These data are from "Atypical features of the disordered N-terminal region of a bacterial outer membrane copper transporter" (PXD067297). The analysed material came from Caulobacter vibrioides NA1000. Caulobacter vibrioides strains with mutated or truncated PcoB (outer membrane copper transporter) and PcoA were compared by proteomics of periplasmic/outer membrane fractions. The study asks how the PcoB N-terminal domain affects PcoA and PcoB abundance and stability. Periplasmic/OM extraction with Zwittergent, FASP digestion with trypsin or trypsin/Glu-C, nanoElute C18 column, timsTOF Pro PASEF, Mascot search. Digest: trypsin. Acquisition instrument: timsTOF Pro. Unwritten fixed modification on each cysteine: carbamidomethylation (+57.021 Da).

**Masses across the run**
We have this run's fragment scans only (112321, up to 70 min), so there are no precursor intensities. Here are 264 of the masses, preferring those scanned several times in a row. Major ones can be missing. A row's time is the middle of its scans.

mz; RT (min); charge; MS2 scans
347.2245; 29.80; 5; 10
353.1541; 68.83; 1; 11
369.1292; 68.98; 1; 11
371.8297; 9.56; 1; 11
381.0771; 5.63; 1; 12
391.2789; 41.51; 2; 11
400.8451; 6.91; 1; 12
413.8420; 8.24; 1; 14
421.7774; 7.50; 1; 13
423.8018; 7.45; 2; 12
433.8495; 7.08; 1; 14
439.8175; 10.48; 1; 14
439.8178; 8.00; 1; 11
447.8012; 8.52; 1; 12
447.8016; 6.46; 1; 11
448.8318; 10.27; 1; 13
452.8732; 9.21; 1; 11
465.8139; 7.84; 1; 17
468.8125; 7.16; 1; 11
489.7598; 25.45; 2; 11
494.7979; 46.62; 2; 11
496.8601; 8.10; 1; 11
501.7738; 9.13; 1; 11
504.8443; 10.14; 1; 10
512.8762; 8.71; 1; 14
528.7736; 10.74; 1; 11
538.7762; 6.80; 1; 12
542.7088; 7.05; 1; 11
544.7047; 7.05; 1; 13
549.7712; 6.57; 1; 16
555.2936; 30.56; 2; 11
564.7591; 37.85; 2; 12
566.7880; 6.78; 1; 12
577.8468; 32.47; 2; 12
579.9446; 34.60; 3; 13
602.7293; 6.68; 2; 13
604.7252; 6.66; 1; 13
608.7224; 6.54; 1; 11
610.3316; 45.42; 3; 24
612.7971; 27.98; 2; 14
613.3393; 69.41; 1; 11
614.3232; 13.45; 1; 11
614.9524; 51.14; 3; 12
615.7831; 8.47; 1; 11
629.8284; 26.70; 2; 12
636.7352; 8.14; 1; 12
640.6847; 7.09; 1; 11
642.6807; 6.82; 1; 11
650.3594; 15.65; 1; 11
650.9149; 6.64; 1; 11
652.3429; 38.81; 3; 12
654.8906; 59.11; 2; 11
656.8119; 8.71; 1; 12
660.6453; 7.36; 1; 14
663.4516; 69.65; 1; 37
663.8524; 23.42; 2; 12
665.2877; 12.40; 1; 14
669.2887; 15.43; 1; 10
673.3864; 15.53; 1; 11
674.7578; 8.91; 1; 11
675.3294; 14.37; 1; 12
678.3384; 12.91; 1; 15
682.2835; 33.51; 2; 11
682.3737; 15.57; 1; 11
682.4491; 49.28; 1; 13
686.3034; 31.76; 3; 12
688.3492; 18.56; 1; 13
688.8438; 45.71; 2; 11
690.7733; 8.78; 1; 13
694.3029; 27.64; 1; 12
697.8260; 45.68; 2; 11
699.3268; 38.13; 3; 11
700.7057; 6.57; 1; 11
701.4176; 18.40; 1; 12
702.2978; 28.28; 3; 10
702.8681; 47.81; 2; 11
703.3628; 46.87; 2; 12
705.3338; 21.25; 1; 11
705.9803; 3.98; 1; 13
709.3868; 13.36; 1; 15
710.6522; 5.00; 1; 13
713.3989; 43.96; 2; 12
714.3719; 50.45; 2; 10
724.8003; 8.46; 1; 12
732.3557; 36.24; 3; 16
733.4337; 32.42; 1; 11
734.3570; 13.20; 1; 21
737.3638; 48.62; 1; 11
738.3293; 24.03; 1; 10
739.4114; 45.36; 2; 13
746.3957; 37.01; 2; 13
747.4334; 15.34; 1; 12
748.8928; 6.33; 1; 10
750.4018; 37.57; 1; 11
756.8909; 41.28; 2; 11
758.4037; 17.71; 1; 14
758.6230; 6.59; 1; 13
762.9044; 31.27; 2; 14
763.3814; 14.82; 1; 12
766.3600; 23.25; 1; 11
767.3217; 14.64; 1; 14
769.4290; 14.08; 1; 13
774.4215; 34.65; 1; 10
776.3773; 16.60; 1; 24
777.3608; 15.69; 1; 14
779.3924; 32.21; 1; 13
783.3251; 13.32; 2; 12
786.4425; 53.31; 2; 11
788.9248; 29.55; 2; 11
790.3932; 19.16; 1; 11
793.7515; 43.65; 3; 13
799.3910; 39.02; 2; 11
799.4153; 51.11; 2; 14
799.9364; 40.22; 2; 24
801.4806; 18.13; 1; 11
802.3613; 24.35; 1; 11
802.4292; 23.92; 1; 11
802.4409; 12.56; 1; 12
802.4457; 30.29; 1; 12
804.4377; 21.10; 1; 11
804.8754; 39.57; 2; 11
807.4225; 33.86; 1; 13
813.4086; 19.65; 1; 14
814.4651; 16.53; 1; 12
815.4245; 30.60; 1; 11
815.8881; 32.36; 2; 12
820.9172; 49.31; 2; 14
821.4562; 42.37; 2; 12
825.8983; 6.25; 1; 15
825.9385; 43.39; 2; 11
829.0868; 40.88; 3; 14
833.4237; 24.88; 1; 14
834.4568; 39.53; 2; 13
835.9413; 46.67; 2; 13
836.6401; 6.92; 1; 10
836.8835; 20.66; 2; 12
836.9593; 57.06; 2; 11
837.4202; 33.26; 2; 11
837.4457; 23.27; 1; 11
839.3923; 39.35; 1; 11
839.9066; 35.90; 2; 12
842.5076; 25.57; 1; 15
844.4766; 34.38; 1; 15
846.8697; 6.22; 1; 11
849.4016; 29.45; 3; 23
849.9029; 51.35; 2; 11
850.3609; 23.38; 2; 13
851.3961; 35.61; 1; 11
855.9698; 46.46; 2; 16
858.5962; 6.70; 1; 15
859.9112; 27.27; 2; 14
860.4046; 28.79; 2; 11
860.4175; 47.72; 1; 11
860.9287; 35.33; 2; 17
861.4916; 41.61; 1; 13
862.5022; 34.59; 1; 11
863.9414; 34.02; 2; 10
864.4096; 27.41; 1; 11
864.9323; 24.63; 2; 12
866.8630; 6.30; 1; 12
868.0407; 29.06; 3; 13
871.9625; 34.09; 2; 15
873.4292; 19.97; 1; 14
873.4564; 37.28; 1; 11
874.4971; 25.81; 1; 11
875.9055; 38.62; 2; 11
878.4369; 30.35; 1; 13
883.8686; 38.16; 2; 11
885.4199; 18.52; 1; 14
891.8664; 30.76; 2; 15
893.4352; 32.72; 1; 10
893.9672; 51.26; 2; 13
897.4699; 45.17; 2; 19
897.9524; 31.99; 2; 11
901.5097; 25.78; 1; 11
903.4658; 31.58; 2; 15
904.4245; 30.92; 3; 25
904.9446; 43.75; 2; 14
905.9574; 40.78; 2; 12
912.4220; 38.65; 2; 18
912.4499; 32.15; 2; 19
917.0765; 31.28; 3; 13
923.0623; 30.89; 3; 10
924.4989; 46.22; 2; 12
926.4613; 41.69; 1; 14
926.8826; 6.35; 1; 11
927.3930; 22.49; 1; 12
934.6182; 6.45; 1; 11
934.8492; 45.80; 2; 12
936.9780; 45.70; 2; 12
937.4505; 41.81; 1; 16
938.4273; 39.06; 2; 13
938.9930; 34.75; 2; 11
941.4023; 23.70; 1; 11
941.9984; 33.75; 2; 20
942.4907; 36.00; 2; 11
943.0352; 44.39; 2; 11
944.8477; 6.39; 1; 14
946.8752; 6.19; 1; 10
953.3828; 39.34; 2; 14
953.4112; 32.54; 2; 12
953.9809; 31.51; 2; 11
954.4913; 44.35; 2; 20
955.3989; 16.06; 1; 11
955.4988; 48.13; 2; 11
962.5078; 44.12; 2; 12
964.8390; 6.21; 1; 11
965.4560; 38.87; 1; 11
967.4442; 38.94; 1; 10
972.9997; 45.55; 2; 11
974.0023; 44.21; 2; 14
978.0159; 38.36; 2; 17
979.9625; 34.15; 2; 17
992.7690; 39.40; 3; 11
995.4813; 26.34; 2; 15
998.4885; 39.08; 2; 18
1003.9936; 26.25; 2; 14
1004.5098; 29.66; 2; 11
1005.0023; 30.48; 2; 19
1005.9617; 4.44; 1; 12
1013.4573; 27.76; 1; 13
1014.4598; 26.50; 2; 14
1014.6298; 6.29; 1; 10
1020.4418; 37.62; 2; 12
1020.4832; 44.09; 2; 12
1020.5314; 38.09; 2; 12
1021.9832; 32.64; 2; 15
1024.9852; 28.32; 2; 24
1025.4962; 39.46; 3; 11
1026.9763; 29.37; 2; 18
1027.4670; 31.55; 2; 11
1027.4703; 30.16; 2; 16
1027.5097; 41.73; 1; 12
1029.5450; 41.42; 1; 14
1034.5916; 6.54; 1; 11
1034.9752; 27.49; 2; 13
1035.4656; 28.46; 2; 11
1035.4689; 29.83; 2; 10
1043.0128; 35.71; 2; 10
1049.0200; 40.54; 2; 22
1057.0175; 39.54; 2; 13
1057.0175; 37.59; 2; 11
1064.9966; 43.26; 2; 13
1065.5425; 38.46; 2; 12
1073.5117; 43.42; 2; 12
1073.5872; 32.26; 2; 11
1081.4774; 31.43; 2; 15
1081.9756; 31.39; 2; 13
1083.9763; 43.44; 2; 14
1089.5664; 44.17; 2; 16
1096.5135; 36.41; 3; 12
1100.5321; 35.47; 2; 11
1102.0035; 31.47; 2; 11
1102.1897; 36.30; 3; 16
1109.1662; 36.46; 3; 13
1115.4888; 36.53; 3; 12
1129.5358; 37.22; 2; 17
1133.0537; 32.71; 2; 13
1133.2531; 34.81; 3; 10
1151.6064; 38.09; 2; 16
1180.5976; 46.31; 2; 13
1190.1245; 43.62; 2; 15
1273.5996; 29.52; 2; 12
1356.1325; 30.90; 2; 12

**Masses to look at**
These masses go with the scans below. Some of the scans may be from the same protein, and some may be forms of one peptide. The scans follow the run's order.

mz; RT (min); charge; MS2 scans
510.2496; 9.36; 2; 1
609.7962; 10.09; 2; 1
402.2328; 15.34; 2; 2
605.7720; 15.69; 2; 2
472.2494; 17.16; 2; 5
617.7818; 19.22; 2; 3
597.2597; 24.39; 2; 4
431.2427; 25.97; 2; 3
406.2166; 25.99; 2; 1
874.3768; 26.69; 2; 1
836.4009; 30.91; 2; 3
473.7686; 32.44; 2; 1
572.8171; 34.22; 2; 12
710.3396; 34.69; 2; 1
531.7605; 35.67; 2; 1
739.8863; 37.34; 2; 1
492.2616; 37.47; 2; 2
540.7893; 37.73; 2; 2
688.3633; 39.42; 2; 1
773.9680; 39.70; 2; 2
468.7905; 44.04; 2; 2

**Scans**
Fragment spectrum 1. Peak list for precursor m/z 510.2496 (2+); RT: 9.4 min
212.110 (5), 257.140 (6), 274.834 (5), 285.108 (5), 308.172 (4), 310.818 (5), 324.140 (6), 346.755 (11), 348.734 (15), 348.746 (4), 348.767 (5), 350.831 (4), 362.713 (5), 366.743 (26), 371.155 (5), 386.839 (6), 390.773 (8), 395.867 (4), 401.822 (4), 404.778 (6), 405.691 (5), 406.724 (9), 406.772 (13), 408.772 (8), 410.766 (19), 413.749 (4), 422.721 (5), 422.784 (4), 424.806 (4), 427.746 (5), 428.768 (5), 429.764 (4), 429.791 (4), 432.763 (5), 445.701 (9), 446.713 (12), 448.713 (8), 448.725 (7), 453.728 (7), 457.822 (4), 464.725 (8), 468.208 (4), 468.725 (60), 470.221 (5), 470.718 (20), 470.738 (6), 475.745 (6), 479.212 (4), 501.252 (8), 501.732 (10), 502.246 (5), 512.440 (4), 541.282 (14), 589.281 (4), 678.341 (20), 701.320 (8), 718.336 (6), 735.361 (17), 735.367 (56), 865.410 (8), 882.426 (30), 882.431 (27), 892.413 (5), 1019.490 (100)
Ions assigned: 541.282 is y4; 678.341 is y5 +H; 735.367 is y6 +G; 882.431 is y7 +F; 479.212 is b4; 718.336 is y6-NH3; 865.410 is y7-NH3; 324.140 is b3-H2O; 257.140 is a2; 501.732 is precursor-NH3++; 1019.490 is precursor
Candidate peptides:
1. HFGHQTHR (almost certain, 98%)

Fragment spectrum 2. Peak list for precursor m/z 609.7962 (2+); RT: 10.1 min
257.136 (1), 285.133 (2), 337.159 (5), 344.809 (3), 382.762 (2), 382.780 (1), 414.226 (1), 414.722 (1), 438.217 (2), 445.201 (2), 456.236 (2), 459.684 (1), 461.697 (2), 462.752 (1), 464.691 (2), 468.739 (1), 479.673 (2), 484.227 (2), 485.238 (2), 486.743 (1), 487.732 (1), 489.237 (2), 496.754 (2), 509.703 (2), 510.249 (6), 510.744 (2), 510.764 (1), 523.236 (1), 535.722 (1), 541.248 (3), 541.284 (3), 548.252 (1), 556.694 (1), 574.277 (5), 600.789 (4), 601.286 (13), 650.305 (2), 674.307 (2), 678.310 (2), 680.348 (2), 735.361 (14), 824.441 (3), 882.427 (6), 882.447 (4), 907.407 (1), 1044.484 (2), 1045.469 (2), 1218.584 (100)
Against scan 1, this peptide measures about 199.09 Da heavier. Recurring here: that scan's y4, y6 and y7. Moved by the same mass: scan 1's b4 to 678.310 (b7 here).
Ions assigned: 541.284 is y4; 735.361 is y6 +GH; 882.427 is y7 +F; 510.249 is y8++ +H; 574.277 is y10++ +GA; 337.159 is b4; 484.227 is b5 +F; 541.248 is b6 +G; 678.310 is b7 +H; 907.407 is b9 +QT; 1044.484 is b10 +H; 523.236 is b6-H2O; 445.201 is b9-H2O++; 456.236 is a5; 600.789 is precursor-H2O++; 601.286 is precursor-NH3++; 1218.584 is precursor
Candidate peptides:
1. AGAHFGHQTHR (almost certain, 99%)

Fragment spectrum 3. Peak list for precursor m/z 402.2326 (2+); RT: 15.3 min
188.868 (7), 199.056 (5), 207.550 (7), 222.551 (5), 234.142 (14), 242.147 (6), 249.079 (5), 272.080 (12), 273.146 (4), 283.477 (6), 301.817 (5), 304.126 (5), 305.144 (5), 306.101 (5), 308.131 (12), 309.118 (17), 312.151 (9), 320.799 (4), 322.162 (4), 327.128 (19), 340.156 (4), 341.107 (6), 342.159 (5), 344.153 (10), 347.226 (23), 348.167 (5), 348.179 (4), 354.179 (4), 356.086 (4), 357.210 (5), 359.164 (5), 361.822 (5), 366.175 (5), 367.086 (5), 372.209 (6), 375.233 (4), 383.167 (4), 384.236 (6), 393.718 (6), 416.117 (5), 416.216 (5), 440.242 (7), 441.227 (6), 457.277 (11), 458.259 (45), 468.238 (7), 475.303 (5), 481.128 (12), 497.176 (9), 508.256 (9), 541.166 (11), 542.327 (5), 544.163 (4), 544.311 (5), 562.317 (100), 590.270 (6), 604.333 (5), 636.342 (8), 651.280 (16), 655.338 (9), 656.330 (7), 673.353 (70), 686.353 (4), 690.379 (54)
Ions assigned: 234.142 is y2 +SK; 347.226 is y3 +L; 562.317 is y5 +SQ; 690.379 is y6 +Q; 242.147 is b2 +LQ; 457.277 is y4-H2O; 458.259 is y4-NH3; 544.311 is y5-H2O; 273.146 is y5-NH3++; 673.353 is y6-NH3; 312.151 is b3-NH3; 393.718 is precursor-NH3++; 344.153 is internal QSQ
Candidate peptides:
1. LQSQLSK (highly likely, 85%)
2. none of these (less likely, 15%)

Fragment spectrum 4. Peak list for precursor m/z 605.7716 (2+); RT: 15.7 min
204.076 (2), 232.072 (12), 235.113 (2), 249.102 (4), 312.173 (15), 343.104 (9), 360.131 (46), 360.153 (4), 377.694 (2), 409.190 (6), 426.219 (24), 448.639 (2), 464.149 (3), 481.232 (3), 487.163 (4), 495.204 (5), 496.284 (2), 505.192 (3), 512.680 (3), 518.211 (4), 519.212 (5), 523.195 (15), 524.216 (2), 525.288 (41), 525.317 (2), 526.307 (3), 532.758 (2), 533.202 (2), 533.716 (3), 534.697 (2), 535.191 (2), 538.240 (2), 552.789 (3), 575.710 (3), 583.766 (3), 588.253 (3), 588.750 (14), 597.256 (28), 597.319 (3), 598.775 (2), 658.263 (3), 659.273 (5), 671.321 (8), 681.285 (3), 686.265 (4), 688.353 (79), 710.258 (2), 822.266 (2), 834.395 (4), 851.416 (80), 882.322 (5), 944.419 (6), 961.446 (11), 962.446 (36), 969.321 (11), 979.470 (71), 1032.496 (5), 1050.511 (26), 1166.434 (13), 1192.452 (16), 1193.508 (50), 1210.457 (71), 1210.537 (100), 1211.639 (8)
Ions assigned: 312.173 is y2 +HR; 426.219 is y3 +N; 525.288 is y4 +V; 688.353 is y5 +Y; 851.416 is y6 +Y; 979.470 is y7 +Q; 1050.511 is y8 +A; 232.072 is b2 +CA; 360.131 is b3 +Q; 523.195 is b4 +Y; 686.265 is b5 +Y; 409.190 is y3-NH3; 671.321 is y5-NH3; 834.395 is y6-NH3; 962.446 is y7-NH3; 343.104 is b3-NH3; 505.192 is b4-H2O; 204.076 is a2; 495.204 is a4; 658.263 is a5; 597.256 is precursor-NH3++; 1210.537 is precursor
Candidate peptides:
1. CAQYYVNHR (almost certain, 99%)

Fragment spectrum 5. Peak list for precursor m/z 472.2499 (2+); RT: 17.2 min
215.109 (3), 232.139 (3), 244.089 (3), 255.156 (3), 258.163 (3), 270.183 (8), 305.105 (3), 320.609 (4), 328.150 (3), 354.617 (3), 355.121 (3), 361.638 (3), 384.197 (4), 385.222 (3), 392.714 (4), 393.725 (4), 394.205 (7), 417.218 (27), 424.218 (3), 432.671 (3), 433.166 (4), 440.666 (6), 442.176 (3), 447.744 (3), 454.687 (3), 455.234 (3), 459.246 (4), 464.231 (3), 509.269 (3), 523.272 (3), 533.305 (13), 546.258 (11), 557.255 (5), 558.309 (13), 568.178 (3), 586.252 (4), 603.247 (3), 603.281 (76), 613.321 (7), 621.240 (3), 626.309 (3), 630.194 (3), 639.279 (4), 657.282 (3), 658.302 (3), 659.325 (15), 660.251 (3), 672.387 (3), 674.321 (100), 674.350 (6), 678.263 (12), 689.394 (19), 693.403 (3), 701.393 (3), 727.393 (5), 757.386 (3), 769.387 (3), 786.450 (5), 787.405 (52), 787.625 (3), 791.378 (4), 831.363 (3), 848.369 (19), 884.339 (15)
Ions assigned: 232.139 is y2 +GR; 417.218 is y4 +GQ; 546.258 is y5 +E; 603.281 is y6 +G; 674.321 is y7 +A; 787.405 is y8 +L; 394.205 is y8++; 270.183 is b3 +GVL; 769.387 is b9; 586.252 is y6-NH3; 509.269 is b6-H2O
Candidate peptides:
1. GVLAGEGQGR (almost certain, 99%)

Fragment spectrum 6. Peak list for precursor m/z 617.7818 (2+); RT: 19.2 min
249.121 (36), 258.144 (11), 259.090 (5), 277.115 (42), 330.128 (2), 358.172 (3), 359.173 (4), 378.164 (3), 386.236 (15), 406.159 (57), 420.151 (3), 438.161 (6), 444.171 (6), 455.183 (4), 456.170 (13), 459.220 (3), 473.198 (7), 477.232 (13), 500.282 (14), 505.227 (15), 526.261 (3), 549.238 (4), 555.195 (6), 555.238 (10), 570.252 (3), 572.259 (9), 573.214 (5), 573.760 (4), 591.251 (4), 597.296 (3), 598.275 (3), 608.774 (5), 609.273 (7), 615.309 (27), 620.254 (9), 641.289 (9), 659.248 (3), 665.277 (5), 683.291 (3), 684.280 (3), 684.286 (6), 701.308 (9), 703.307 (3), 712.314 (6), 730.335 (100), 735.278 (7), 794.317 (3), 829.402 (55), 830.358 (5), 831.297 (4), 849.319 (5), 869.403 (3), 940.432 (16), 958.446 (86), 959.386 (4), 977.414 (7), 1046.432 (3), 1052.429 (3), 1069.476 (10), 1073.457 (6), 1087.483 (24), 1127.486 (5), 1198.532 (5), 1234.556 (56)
Ions assigned: 615.309 is y5; 730.335 is y6 +D; 958.446 is y8 +DL; 1087.483 is y9 +E; 277.115 is b2 +FE; 505.227 is b4 +DL; 620.254 is b5 +D; 597.296 is y5-H2O; 598.275 is y5-NH3; 712.314 is y6-H2O; 940.432 is y8-H2O; 1069.476 is y9-H2O; 701.308 is b6-H2O; 830.358 is b7-H2O; 249.121 is a2; 477.232 is a4; 608.774 is precursor-H2O++; 609.273 is precursor-NH3++; 1234.556 is precursor
Candidate peptides:
1. FEDLDVEPDR (less likely, 35%)
2. FDELDVEPDR (less likely, 5%)
3. none of these (about even, 60%)

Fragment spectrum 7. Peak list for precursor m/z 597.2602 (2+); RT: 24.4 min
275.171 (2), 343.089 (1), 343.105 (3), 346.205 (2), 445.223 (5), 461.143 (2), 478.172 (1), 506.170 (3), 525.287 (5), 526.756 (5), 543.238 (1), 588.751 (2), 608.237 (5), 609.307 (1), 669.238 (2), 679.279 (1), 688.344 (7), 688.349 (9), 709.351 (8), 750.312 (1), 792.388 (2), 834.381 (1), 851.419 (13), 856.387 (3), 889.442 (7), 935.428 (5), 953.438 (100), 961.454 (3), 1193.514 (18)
Ions assigned: 525.287 is y4; 688.349 is y5 +Y; 851.419 is y6 +Y; 343.105 is b3 +CAQ[Ammonia-loss]; 506.170 is b4 +Y; 669.238 is b5 +Y; 834.381 is y6-NH3; 478.172 is a4; 588.751 is precursor-NH3++; 1193.514 is precursor
Candidate peptides:
1. CAQ[Ammonia-loss]YYVNHR (less likely, 35%)
2. none of these (more likely than not, 65%)

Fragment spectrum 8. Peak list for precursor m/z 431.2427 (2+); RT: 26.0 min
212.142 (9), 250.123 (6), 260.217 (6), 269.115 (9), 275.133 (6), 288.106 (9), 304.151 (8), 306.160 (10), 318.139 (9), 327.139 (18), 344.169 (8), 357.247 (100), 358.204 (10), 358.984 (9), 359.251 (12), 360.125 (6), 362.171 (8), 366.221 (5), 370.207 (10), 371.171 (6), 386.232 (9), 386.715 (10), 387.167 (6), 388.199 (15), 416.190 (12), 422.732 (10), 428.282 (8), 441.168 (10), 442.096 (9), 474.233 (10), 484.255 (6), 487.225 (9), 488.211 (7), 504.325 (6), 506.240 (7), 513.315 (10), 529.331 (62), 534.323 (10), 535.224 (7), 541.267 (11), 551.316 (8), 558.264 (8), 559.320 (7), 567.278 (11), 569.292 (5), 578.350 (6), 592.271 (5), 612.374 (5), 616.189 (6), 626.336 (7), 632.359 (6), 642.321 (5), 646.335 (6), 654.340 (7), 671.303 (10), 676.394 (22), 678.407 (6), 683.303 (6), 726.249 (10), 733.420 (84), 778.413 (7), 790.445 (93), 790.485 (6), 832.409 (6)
Ions assigned: 357.247 is y3 +PLK; 428.282 is y4 +A; 529.331 is y5 +T; 676.394 is y6 +F; 733.420 is y7 +G; 790.445 is y8 +G; 358.204 is y7-H2O++; 386.715 is y8-H2O++; 416.190 is b5-H2O; 487.225 is b6-H2O; 422.732 is precursor-NH3++
Candidate peptides:
1. AGGFTAPLK (almost certain, 99%)

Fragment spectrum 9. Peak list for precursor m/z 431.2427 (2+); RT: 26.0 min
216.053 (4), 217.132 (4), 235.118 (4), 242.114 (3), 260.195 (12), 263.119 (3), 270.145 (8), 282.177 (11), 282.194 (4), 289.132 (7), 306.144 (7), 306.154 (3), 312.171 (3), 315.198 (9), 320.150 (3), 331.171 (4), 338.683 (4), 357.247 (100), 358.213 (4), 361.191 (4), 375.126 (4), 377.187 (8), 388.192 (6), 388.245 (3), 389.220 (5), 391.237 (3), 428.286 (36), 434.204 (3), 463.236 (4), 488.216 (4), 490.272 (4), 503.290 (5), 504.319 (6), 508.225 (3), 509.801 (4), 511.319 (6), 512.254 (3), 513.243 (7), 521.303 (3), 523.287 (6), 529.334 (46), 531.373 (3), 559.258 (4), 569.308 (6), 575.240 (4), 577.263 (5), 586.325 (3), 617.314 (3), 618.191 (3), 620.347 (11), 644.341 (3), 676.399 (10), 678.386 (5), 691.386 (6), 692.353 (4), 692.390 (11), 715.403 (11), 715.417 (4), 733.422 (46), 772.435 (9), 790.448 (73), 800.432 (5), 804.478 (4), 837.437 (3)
Same precursor as scan 8 and at about the same time. Recurring here: scan 8's y3, y4, y5, y6, y7 and y8.
Ions assigned: 260.195 is y2 +LK; 357.247 is y3 +P; 428.286 is y4 +A; 529.334 is y5 +T; 676.399 is y6 +F; 733.422 is y7 +G; 790.448 is y8 +G; 434.204 is b5; 511.319 is y5-H2O; 715.417 is y7-H2O; 358.213 is y7-H2O++; 772.435 is y8-H2O; 270.145 is internal TAP; 306.144 is internal GFT
Candidate peptides:
1. AGGFTAPLK (almost certain, 99%)

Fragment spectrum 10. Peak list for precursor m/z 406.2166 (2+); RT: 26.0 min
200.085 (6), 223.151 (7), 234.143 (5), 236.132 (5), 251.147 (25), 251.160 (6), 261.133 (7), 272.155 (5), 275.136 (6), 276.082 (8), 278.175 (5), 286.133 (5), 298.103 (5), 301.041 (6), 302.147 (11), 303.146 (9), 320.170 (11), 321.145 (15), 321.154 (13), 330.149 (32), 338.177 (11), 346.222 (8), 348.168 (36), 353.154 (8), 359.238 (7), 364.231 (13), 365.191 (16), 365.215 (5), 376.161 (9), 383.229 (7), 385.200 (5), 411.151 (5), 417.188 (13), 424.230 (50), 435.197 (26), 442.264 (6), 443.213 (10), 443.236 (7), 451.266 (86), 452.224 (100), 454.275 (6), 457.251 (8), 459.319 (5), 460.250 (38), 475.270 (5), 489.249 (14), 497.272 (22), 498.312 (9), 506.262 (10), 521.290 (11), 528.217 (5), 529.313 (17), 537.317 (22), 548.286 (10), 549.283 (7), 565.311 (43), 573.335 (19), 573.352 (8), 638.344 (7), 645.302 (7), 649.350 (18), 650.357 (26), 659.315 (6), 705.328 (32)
Ions assigned: 497.272 is y4; 452.224 is b4; 565.311 is b5 +I; 435.197 is b4-NH3; 548.286 is b5-NH3; 424.230 is a4; 537.317 is a5; 365.191 is internal NIH
Candidate peptides:
1. SNIHIID (highly likely, 90%)

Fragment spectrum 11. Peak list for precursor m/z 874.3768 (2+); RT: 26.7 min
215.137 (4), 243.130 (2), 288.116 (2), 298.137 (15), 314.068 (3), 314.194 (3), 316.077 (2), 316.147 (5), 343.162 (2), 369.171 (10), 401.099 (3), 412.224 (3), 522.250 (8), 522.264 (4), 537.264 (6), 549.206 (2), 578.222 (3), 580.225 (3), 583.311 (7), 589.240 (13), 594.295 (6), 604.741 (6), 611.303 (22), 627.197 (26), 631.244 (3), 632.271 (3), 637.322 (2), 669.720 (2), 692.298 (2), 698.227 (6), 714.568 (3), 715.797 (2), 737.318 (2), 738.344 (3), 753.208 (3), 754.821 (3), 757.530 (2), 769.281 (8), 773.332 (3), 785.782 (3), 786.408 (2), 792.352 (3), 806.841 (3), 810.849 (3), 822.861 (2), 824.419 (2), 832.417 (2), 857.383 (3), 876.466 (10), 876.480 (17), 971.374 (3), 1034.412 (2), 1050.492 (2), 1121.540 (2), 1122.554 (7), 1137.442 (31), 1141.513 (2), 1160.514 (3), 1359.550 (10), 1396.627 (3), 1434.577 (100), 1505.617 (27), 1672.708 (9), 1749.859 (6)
Ions assigned: 627.197 is y6; 698.227 is y7 +A; 769.281 is y8 +A; 1137.442 is y12; 1434.577 is y15 +PEA; 1505.617 is y16 +A; 243.130 is b2 +EL; 611.303 is b6; 1050.492 is b11; 1121.540 is b12 +A; 1672.708 is b17; 522.250 is b5-H2O; 832.417 is b9-H2O; 215.137 is a2; 583.311 is a6; 288.116 is internal SAE; 298.137 is internal APE; 343.162 is internal AAEA; 537.264 is internal PEAPAA
Candidate peptides:
1. ELAPEAPAAEAAPESAEG plus a potassium ion in place of a proton (+37.956 Da), site not determined (about even, 40%)
2. none of these (about even, 60%)

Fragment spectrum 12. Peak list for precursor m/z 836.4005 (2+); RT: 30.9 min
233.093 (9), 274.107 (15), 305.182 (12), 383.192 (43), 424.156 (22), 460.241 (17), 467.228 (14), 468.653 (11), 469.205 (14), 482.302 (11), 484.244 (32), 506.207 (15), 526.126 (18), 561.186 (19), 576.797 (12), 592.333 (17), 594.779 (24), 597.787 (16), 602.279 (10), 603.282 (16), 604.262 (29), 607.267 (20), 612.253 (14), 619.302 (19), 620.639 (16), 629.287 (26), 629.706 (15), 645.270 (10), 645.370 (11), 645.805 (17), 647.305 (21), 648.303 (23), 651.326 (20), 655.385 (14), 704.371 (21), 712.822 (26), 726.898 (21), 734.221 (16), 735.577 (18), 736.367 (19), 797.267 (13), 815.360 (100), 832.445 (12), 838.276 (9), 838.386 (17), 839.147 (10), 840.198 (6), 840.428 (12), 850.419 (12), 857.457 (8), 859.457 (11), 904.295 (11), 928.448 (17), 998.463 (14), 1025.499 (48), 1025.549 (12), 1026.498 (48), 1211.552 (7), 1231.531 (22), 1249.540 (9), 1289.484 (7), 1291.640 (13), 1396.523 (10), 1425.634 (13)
Ions assigned: 815.360 is y8; 928.448 is y9 +I; 1025.499 is y10 +P; 594.779 is y11++ +Y; 383.192 is b4; 484.244 is b5 +T; 647.305 is b6 +Y; 857.457 is b8 +PI; 629.287 is b6-H2O; 1026.498 is y10 isotope
Candidate peptides:
1. PDGITYPIPGNDDAAR (highly likely, 85%)
2. none of these (less likely, 15%)

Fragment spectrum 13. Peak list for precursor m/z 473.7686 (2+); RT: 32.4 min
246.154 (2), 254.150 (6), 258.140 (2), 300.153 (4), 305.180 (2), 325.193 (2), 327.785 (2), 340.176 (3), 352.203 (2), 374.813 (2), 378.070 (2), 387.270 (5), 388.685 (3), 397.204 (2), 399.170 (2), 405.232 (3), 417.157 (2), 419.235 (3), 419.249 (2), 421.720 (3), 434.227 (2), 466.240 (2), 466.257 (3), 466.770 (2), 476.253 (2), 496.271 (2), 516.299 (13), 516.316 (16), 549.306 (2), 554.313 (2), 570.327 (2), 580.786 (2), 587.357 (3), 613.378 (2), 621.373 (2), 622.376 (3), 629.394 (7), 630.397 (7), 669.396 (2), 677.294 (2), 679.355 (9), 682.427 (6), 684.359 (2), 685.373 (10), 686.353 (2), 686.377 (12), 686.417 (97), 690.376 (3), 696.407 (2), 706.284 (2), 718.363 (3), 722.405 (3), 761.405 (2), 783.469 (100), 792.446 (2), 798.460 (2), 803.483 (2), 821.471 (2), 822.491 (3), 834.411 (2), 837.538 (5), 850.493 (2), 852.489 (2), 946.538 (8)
Ions assigned: 387.270 is y3 +VIR; 516.316 is y4 +E; 629.394 is y5 +L; 686.417 is y6 +G; 783.469 is y7 +P; 669.396 is y6-NH3; 946.538 is precursor; 300.153 is internal GLE; 397.204 is internal PGLE; 496.271 is internal PGLEV
Candidate peptides:
1. YPGLEVIR (almost certain, 99%)

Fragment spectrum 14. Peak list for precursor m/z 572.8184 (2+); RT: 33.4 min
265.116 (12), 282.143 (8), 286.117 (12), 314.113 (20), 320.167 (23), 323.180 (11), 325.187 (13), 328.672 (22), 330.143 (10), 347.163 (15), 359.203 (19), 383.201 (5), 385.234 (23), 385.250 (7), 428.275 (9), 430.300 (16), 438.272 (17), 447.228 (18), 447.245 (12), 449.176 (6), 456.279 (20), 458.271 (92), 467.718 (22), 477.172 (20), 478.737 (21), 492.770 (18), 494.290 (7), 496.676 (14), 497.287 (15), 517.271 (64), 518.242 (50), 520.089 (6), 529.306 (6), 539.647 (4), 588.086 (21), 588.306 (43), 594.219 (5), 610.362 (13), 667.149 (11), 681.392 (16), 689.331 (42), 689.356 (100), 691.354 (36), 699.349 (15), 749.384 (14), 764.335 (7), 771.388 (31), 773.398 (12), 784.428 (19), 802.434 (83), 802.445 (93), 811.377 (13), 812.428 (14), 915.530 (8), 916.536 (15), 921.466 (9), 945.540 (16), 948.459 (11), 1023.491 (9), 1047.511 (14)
Ions assigned: 347.163 is y3 +DGR; 517.271 is y5 +AV; 588.306 is y6 +A; 689.356 is y7 +T; 802.445 is y8 +L; 915.530 is y9 +L; 458.271 is y9++; 456.279 is b5; 330.143 is y3-NH3; 784.428 is y8-H2O; 492.770 is y10-H2O++; 325.187 is b4-H2O; 438.272 is b5-H2O; 610.362 is b7-H2O; 681.392 is b8-H2O
Candidate peptides:
1. AASLLTAAVDGR (almost certain, 99%)

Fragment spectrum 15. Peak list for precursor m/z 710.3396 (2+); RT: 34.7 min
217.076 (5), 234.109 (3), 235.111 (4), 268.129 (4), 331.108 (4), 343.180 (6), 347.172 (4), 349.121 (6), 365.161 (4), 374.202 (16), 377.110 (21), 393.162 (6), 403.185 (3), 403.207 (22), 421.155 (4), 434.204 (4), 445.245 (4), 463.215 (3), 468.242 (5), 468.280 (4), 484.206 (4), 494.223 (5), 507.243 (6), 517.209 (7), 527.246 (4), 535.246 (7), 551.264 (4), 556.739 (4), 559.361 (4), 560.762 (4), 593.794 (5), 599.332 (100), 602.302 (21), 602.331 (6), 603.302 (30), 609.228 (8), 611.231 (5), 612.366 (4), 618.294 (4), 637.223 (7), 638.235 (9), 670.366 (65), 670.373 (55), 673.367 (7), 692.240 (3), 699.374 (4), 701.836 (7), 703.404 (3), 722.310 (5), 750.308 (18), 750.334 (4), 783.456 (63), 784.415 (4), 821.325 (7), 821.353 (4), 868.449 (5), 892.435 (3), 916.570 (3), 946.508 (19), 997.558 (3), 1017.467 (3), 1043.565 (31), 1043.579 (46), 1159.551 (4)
Ions assigned: 403.207 is y3 +PMR; 599.332 is y5 +PV; 670.373 is y6 +A; 783.456 is y7 +L; 946.508 is y8 +Y; 1043.565 is y9 +P; 602.302 is y10++ +C; 377.110 is b3 +TDC; 637.223 is b5 +PY; 750.308 is b6 +L; 821.353 is b7 +A; 1017.467 is b9 +PV; 593.794 is y10-NH3++; 349.121 is a3; 609.228 is a5; 722.310 is a6; 701.836 is precursor-NH3++; 421.155 is internal CPY; 445.245 is internal PYLA
Candidate peptides:
1. TDCPYLAPVPMR (almost certain, 99%)

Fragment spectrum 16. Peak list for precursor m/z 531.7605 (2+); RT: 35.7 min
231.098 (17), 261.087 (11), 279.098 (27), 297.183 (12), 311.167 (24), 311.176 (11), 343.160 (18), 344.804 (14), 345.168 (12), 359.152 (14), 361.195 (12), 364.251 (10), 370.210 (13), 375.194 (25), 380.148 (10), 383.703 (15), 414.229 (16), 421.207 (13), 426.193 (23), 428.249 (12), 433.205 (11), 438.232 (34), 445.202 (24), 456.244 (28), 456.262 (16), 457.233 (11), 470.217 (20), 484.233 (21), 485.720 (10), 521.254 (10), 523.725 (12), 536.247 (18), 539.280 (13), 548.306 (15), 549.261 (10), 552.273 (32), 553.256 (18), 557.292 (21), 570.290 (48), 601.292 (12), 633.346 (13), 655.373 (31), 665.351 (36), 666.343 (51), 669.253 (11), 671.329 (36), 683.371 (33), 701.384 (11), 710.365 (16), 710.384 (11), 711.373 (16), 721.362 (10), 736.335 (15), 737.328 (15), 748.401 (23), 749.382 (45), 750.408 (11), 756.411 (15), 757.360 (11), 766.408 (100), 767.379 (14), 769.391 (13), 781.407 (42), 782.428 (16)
Ions assigned: 279.098 is y2 +ME; 380.148 is y3 +T; 456.244 is b4; 570.290 is b5 +N; 683.371 is b6 +L; 261.087 is y2-H2O; 438.232 is b4-H2O; 552.273 is b5-H2O; 553.256 is b5-NH3; 666.343 is b6-NH3; 766.408 is b7-H2O; 428.249 is a4; 655.373 is a6; 343.160 is internal LDN
Candidate peptides:
1. QVLDNLTME (almost certain, 98%)

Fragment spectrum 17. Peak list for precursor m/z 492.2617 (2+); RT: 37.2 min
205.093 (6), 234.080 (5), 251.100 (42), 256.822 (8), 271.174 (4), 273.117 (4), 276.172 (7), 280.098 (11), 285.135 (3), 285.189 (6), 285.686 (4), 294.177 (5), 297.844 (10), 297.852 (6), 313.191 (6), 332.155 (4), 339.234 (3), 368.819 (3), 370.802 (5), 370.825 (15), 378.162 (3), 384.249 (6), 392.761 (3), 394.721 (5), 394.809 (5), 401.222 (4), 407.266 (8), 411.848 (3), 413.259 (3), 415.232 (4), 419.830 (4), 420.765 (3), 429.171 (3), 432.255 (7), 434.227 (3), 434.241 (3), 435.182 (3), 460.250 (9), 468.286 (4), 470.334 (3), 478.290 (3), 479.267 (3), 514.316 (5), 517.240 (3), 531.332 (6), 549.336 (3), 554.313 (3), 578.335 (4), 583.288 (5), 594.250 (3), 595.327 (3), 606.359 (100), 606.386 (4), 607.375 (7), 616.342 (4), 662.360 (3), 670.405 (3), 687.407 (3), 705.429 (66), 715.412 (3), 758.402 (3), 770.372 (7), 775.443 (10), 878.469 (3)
Ions assigned: 294.177 is y2 +FK; 407.266 is y3 +L; 478.290 is y4 +A; 549.336 is y5 +A; 606.359 is y6 +G; 705.429 is y7 +V; 378.162 is b3 +DYV; 435.182 is b4 +G; 251.100 is a2
Candidate peptides:
1. DYVGAALFK (highly likely, 95%)

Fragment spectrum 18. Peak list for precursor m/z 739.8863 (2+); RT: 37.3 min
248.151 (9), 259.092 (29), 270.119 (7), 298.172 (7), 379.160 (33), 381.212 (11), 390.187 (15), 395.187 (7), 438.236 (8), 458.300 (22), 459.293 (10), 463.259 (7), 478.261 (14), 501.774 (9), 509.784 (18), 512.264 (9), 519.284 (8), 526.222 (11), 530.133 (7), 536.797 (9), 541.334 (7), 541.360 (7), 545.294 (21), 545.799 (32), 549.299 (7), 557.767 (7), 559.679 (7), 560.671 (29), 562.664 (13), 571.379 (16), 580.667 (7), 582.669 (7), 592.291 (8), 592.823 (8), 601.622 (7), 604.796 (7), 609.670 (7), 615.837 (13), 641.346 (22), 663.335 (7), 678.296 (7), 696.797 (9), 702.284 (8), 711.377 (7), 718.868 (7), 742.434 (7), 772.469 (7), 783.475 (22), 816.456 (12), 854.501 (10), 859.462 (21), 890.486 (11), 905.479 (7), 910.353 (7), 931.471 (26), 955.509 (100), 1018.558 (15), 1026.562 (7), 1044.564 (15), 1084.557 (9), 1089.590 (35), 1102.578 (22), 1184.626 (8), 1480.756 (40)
Ions assigned: 390.187 is y3 +LEE; 816.456 is y7; 931.471 is y8 +D; 1044.564 is y9 +L; 663.335 is b6; 890.486 is b8 +KV; 1018.558 is b9 +Q; 509.784 is b9++; 1089.590 is b10 +A; 545.294 is b10++; 259.092 is y2-H2O; 1026.562 is y9-H2O; 536.797 is b10-NH3++
Candidate peptides:
1. LASYLDKVQALEE (almost certain, 99%)

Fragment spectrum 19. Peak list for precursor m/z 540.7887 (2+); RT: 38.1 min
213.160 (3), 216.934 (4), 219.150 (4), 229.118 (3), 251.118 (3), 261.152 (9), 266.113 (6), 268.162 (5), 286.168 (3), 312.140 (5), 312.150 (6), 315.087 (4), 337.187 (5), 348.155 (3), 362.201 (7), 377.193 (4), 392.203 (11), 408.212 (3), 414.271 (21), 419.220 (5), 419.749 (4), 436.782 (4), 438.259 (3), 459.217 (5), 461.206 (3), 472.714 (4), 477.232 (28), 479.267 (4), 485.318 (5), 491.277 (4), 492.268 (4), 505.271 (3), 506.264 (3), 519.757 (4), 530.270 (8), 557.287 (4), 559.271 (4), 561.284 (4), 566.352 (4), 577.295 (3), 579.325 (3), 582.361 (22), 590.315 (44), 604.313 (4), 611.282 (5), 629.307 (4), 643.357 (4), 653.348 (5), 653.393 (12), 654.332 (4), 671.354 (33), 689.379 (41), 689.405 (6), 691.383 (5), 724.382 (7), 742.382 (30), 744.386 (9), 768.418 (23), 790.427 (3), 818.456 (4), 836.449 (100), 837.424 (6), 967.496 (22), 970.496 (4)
Ions assigned: 261.152 is y2 +NK; 362.201 is y3 +T; 477.232 is y4 +D; 590.315 is y5 +I; 689.379 is y6 +V; 836.449 is y7 +F; 967.496 is y8 +M; 392.203 is b3 +IMF; 491.277 is b4 +V; 459.217 is y4-H2O; 818.456 is y7-H2O; 213.160 is internal VI; 229.118 is internal ID
Candidate peptides:
1. IMFVIDTNK (almost certain, 99%)

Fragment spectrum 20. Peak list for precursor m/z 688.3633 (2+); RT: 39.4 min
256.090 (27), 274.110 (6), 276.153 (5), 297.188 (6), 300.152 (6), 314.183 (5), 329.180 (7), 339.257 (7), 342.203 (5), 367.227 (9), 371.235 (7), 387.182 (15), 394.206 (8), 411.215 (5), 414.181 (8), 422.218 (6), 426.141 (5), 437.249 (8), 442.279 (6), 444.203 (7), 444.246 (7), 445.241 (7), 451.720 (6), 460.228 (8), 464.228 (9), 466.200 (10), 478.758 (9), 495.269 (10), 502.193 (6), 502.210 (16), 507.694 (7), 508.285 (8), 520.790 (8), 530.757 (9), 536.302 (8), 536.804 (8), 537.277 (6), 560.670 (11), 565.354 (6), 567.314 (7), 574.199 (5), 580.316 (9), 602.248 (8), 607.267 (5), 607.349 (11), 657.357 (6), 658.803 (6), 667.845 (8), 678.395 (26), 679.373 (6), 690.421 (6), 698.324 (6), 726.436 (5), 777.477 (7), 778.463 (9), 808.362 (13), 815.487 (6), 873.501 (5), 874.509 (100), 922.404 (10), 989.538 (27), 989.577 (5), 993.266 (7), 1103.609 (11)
Ions assigned: 437.249 is y3 +YVR; 508.285 is y4 +A; 607.349 is y5 +V; 678.395 is y6 +A; 777.477 is y7 +V; 874.509 is y8 +P; 989.538 is y9 +D; 495.269 is y9++; 387.182 is b4; 502.210 is b5 +D; 698.324 is b7 +PV; 256.090 is b3-H2O; 300.152 is internal ALD
Candidate peptides:
1. DSALDPVAVAYVR (almost certain, 99%)

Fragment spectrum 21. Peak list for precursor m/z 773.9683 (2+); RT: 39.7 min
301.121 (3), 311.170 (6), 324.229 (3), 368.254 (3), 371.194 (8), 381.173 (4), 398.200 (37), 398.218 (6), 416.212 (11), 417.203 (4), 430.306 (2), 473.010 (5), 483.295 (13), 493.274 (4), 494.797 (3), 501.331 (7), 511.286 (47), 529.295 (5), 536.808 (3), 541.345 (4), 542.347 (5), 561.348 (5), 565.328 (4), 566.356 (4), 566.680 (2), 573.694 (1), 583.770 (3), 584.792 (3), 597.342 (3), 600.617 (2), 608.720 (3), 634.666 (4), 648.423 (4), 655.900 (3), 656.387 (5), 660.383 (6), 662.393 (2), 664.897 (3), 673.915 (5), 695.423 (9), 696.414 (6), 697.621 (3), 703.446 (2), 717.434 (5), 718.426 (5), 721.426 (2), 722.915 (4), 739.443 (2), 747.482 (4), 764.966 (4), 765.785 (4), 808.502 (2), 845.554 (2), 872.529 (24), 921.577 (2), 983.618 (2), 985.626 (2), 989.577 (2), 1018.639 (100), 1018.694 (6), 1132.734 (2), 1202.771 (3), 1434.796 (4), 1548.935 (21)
Ions assigned: 430.306 is y4; 695.423 is y6 +HQ; 808.502 is y7 +L; 921.577 is y8 +L; 1018.639 is y9 +P; 566.356 is y10++ +I; 673.915 is y12++ +QS; 717.434 is y13++ +S; 416.212 is b4; 529.295 is b5 +I; 739.443 is b7 +PL; 989.577 is b9 +LH; 541.345 is y5-NH3; 664.897 is y12-H2O++; 311.170 is b3-H2O; 398.200 is b4-H2O; 511.286 is b5-H2O; 721.426 is b7-H2O; 764.966 is precursor-H2O++; 324.229 is internal IPL; 660.383 is internal PLLHQA
Candidate peptides:
1. LSQSIPLLHQALVK (almost certain, 99%)

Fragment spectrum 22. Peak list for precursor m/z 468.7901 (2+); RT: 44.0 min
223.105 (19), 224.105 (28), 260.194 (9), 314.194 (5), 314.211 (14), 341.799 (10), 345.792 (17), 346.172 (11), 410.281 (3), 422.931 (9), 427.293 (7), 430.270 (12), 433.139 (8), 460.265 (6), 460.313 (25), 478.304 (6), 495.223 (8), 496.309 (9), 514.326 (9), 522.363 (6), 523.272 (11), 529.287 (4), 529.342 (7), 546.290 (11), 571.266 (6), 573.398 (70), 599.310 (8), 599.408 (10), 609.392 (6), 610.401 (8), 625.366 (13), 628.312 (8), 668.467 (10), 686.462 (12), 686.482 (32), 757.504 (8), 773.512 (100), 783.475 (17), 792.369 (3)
Ions assigned: 260.194 is y2 +IK; 460.313 is y4 +LS; 573.398 is y5 +L; 686.482 is y6 +L; 773.512 is y7 +S; 668.467 is y6-H2O; 346.172 is b3-H2O; 223.105 is a2; 427.293 is internal SLLL
Candidate peptides:
1. YSLLLSIK (almost certain, 99%)

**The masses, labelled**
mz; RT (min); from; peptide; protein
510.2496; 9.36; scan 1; HFGHQTHR; rpsB
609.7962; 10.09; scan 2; AGAHFGHQTHR; rpsB
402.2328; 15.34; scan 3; LQSQLSK; KRT9 of Homo sapiens (or a close relative), a contaminant
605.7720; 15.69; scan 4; CAQYYVNHR; rpsB
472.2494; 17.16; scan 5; GVLAGEGQGR; rpsB
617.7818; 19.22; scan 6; FEDLDVEPDR (only a guess); -
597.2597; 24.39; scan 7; CAQ[Ammonia-loss]YYVNHR (only a guess); rpsB, if the peptide is right
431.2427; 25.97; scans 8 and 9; AGGFTAPLK; AmpG protein (A0A0H3C4J9)
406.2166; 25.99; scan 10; SNIHIID; rpsB
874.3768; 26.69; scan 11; ELAPEAPAAEAAPESAEG with a potassium ion in place of a proton (+37.956 Da) (unlocalised) (only a guess); rpsB, if the peptide is right
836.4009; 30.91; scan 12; PDGITYPIPGNDDAAR; rpsB
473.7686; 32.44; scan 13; YPGLEVIR; LysR-family transcriptional regulator (A0A0H3C7A7)
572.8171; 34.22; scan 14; AASLLTAAVDGR; LysR-family transcriptional regulator (A0A0H3C7A7)
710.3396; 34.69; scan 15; TDCPYLAPVPMR; Mg-dependent Dnase TatD (A0A0H3C8G2)
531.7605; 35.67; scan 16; QVLDNLTME; KRT9 of Homo sapiens (or a close relative), a contaminant
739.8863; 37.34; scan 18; LASYLDKVQALEE; KRT9 of Homo sapiens (or a close relative), a contaminant
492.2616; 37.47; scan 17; DYVGAALFK; LysR-family transcriptional regulator (A0A0H3C7A7)
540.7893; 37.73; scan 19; IMFVIDTNK; rpsB
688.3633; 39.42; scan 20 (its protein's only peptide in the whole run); DSALDPVAVAYVR; Uncharacterized protein (A0A0H3CAT3) (rests on one peptide)
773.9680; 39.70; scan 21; LSQSIPLLHQALVK; rpsB
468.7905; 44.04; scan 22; YSLLLSIK; KRT9 of Homo sapiens (or a close relative), a contaminant

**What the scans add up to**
- Scans 1, 2, 4, 5, 10, 12, 19 and 21: 8 peptides of Small ribosomal subunit protein uS2 (rpsB, B8GWS3). These scans cover residues 14-24, 38-58, 89-97, 121-130, 161-169 and 194-209 of its 268 residues. Scans 7 and 11 may belong here too.
- Scans 3, 16, 18 and 22: 4 peptides of Keratin, type I cytoskeletal 9 (KRT9, P35527, Homo sapiens), a common contaminant. These scans cover residues 164-176, 262-270, 384-390 and 437-444 of its 623 residues.
- Scans 13, 14 and 17: 3 peptides of LysR-family transcriptional regulator (CCNA_01174, A0A0H3C7A7). These scans cover residues 51-59, 88-99 and 157-164 of its 318 residues.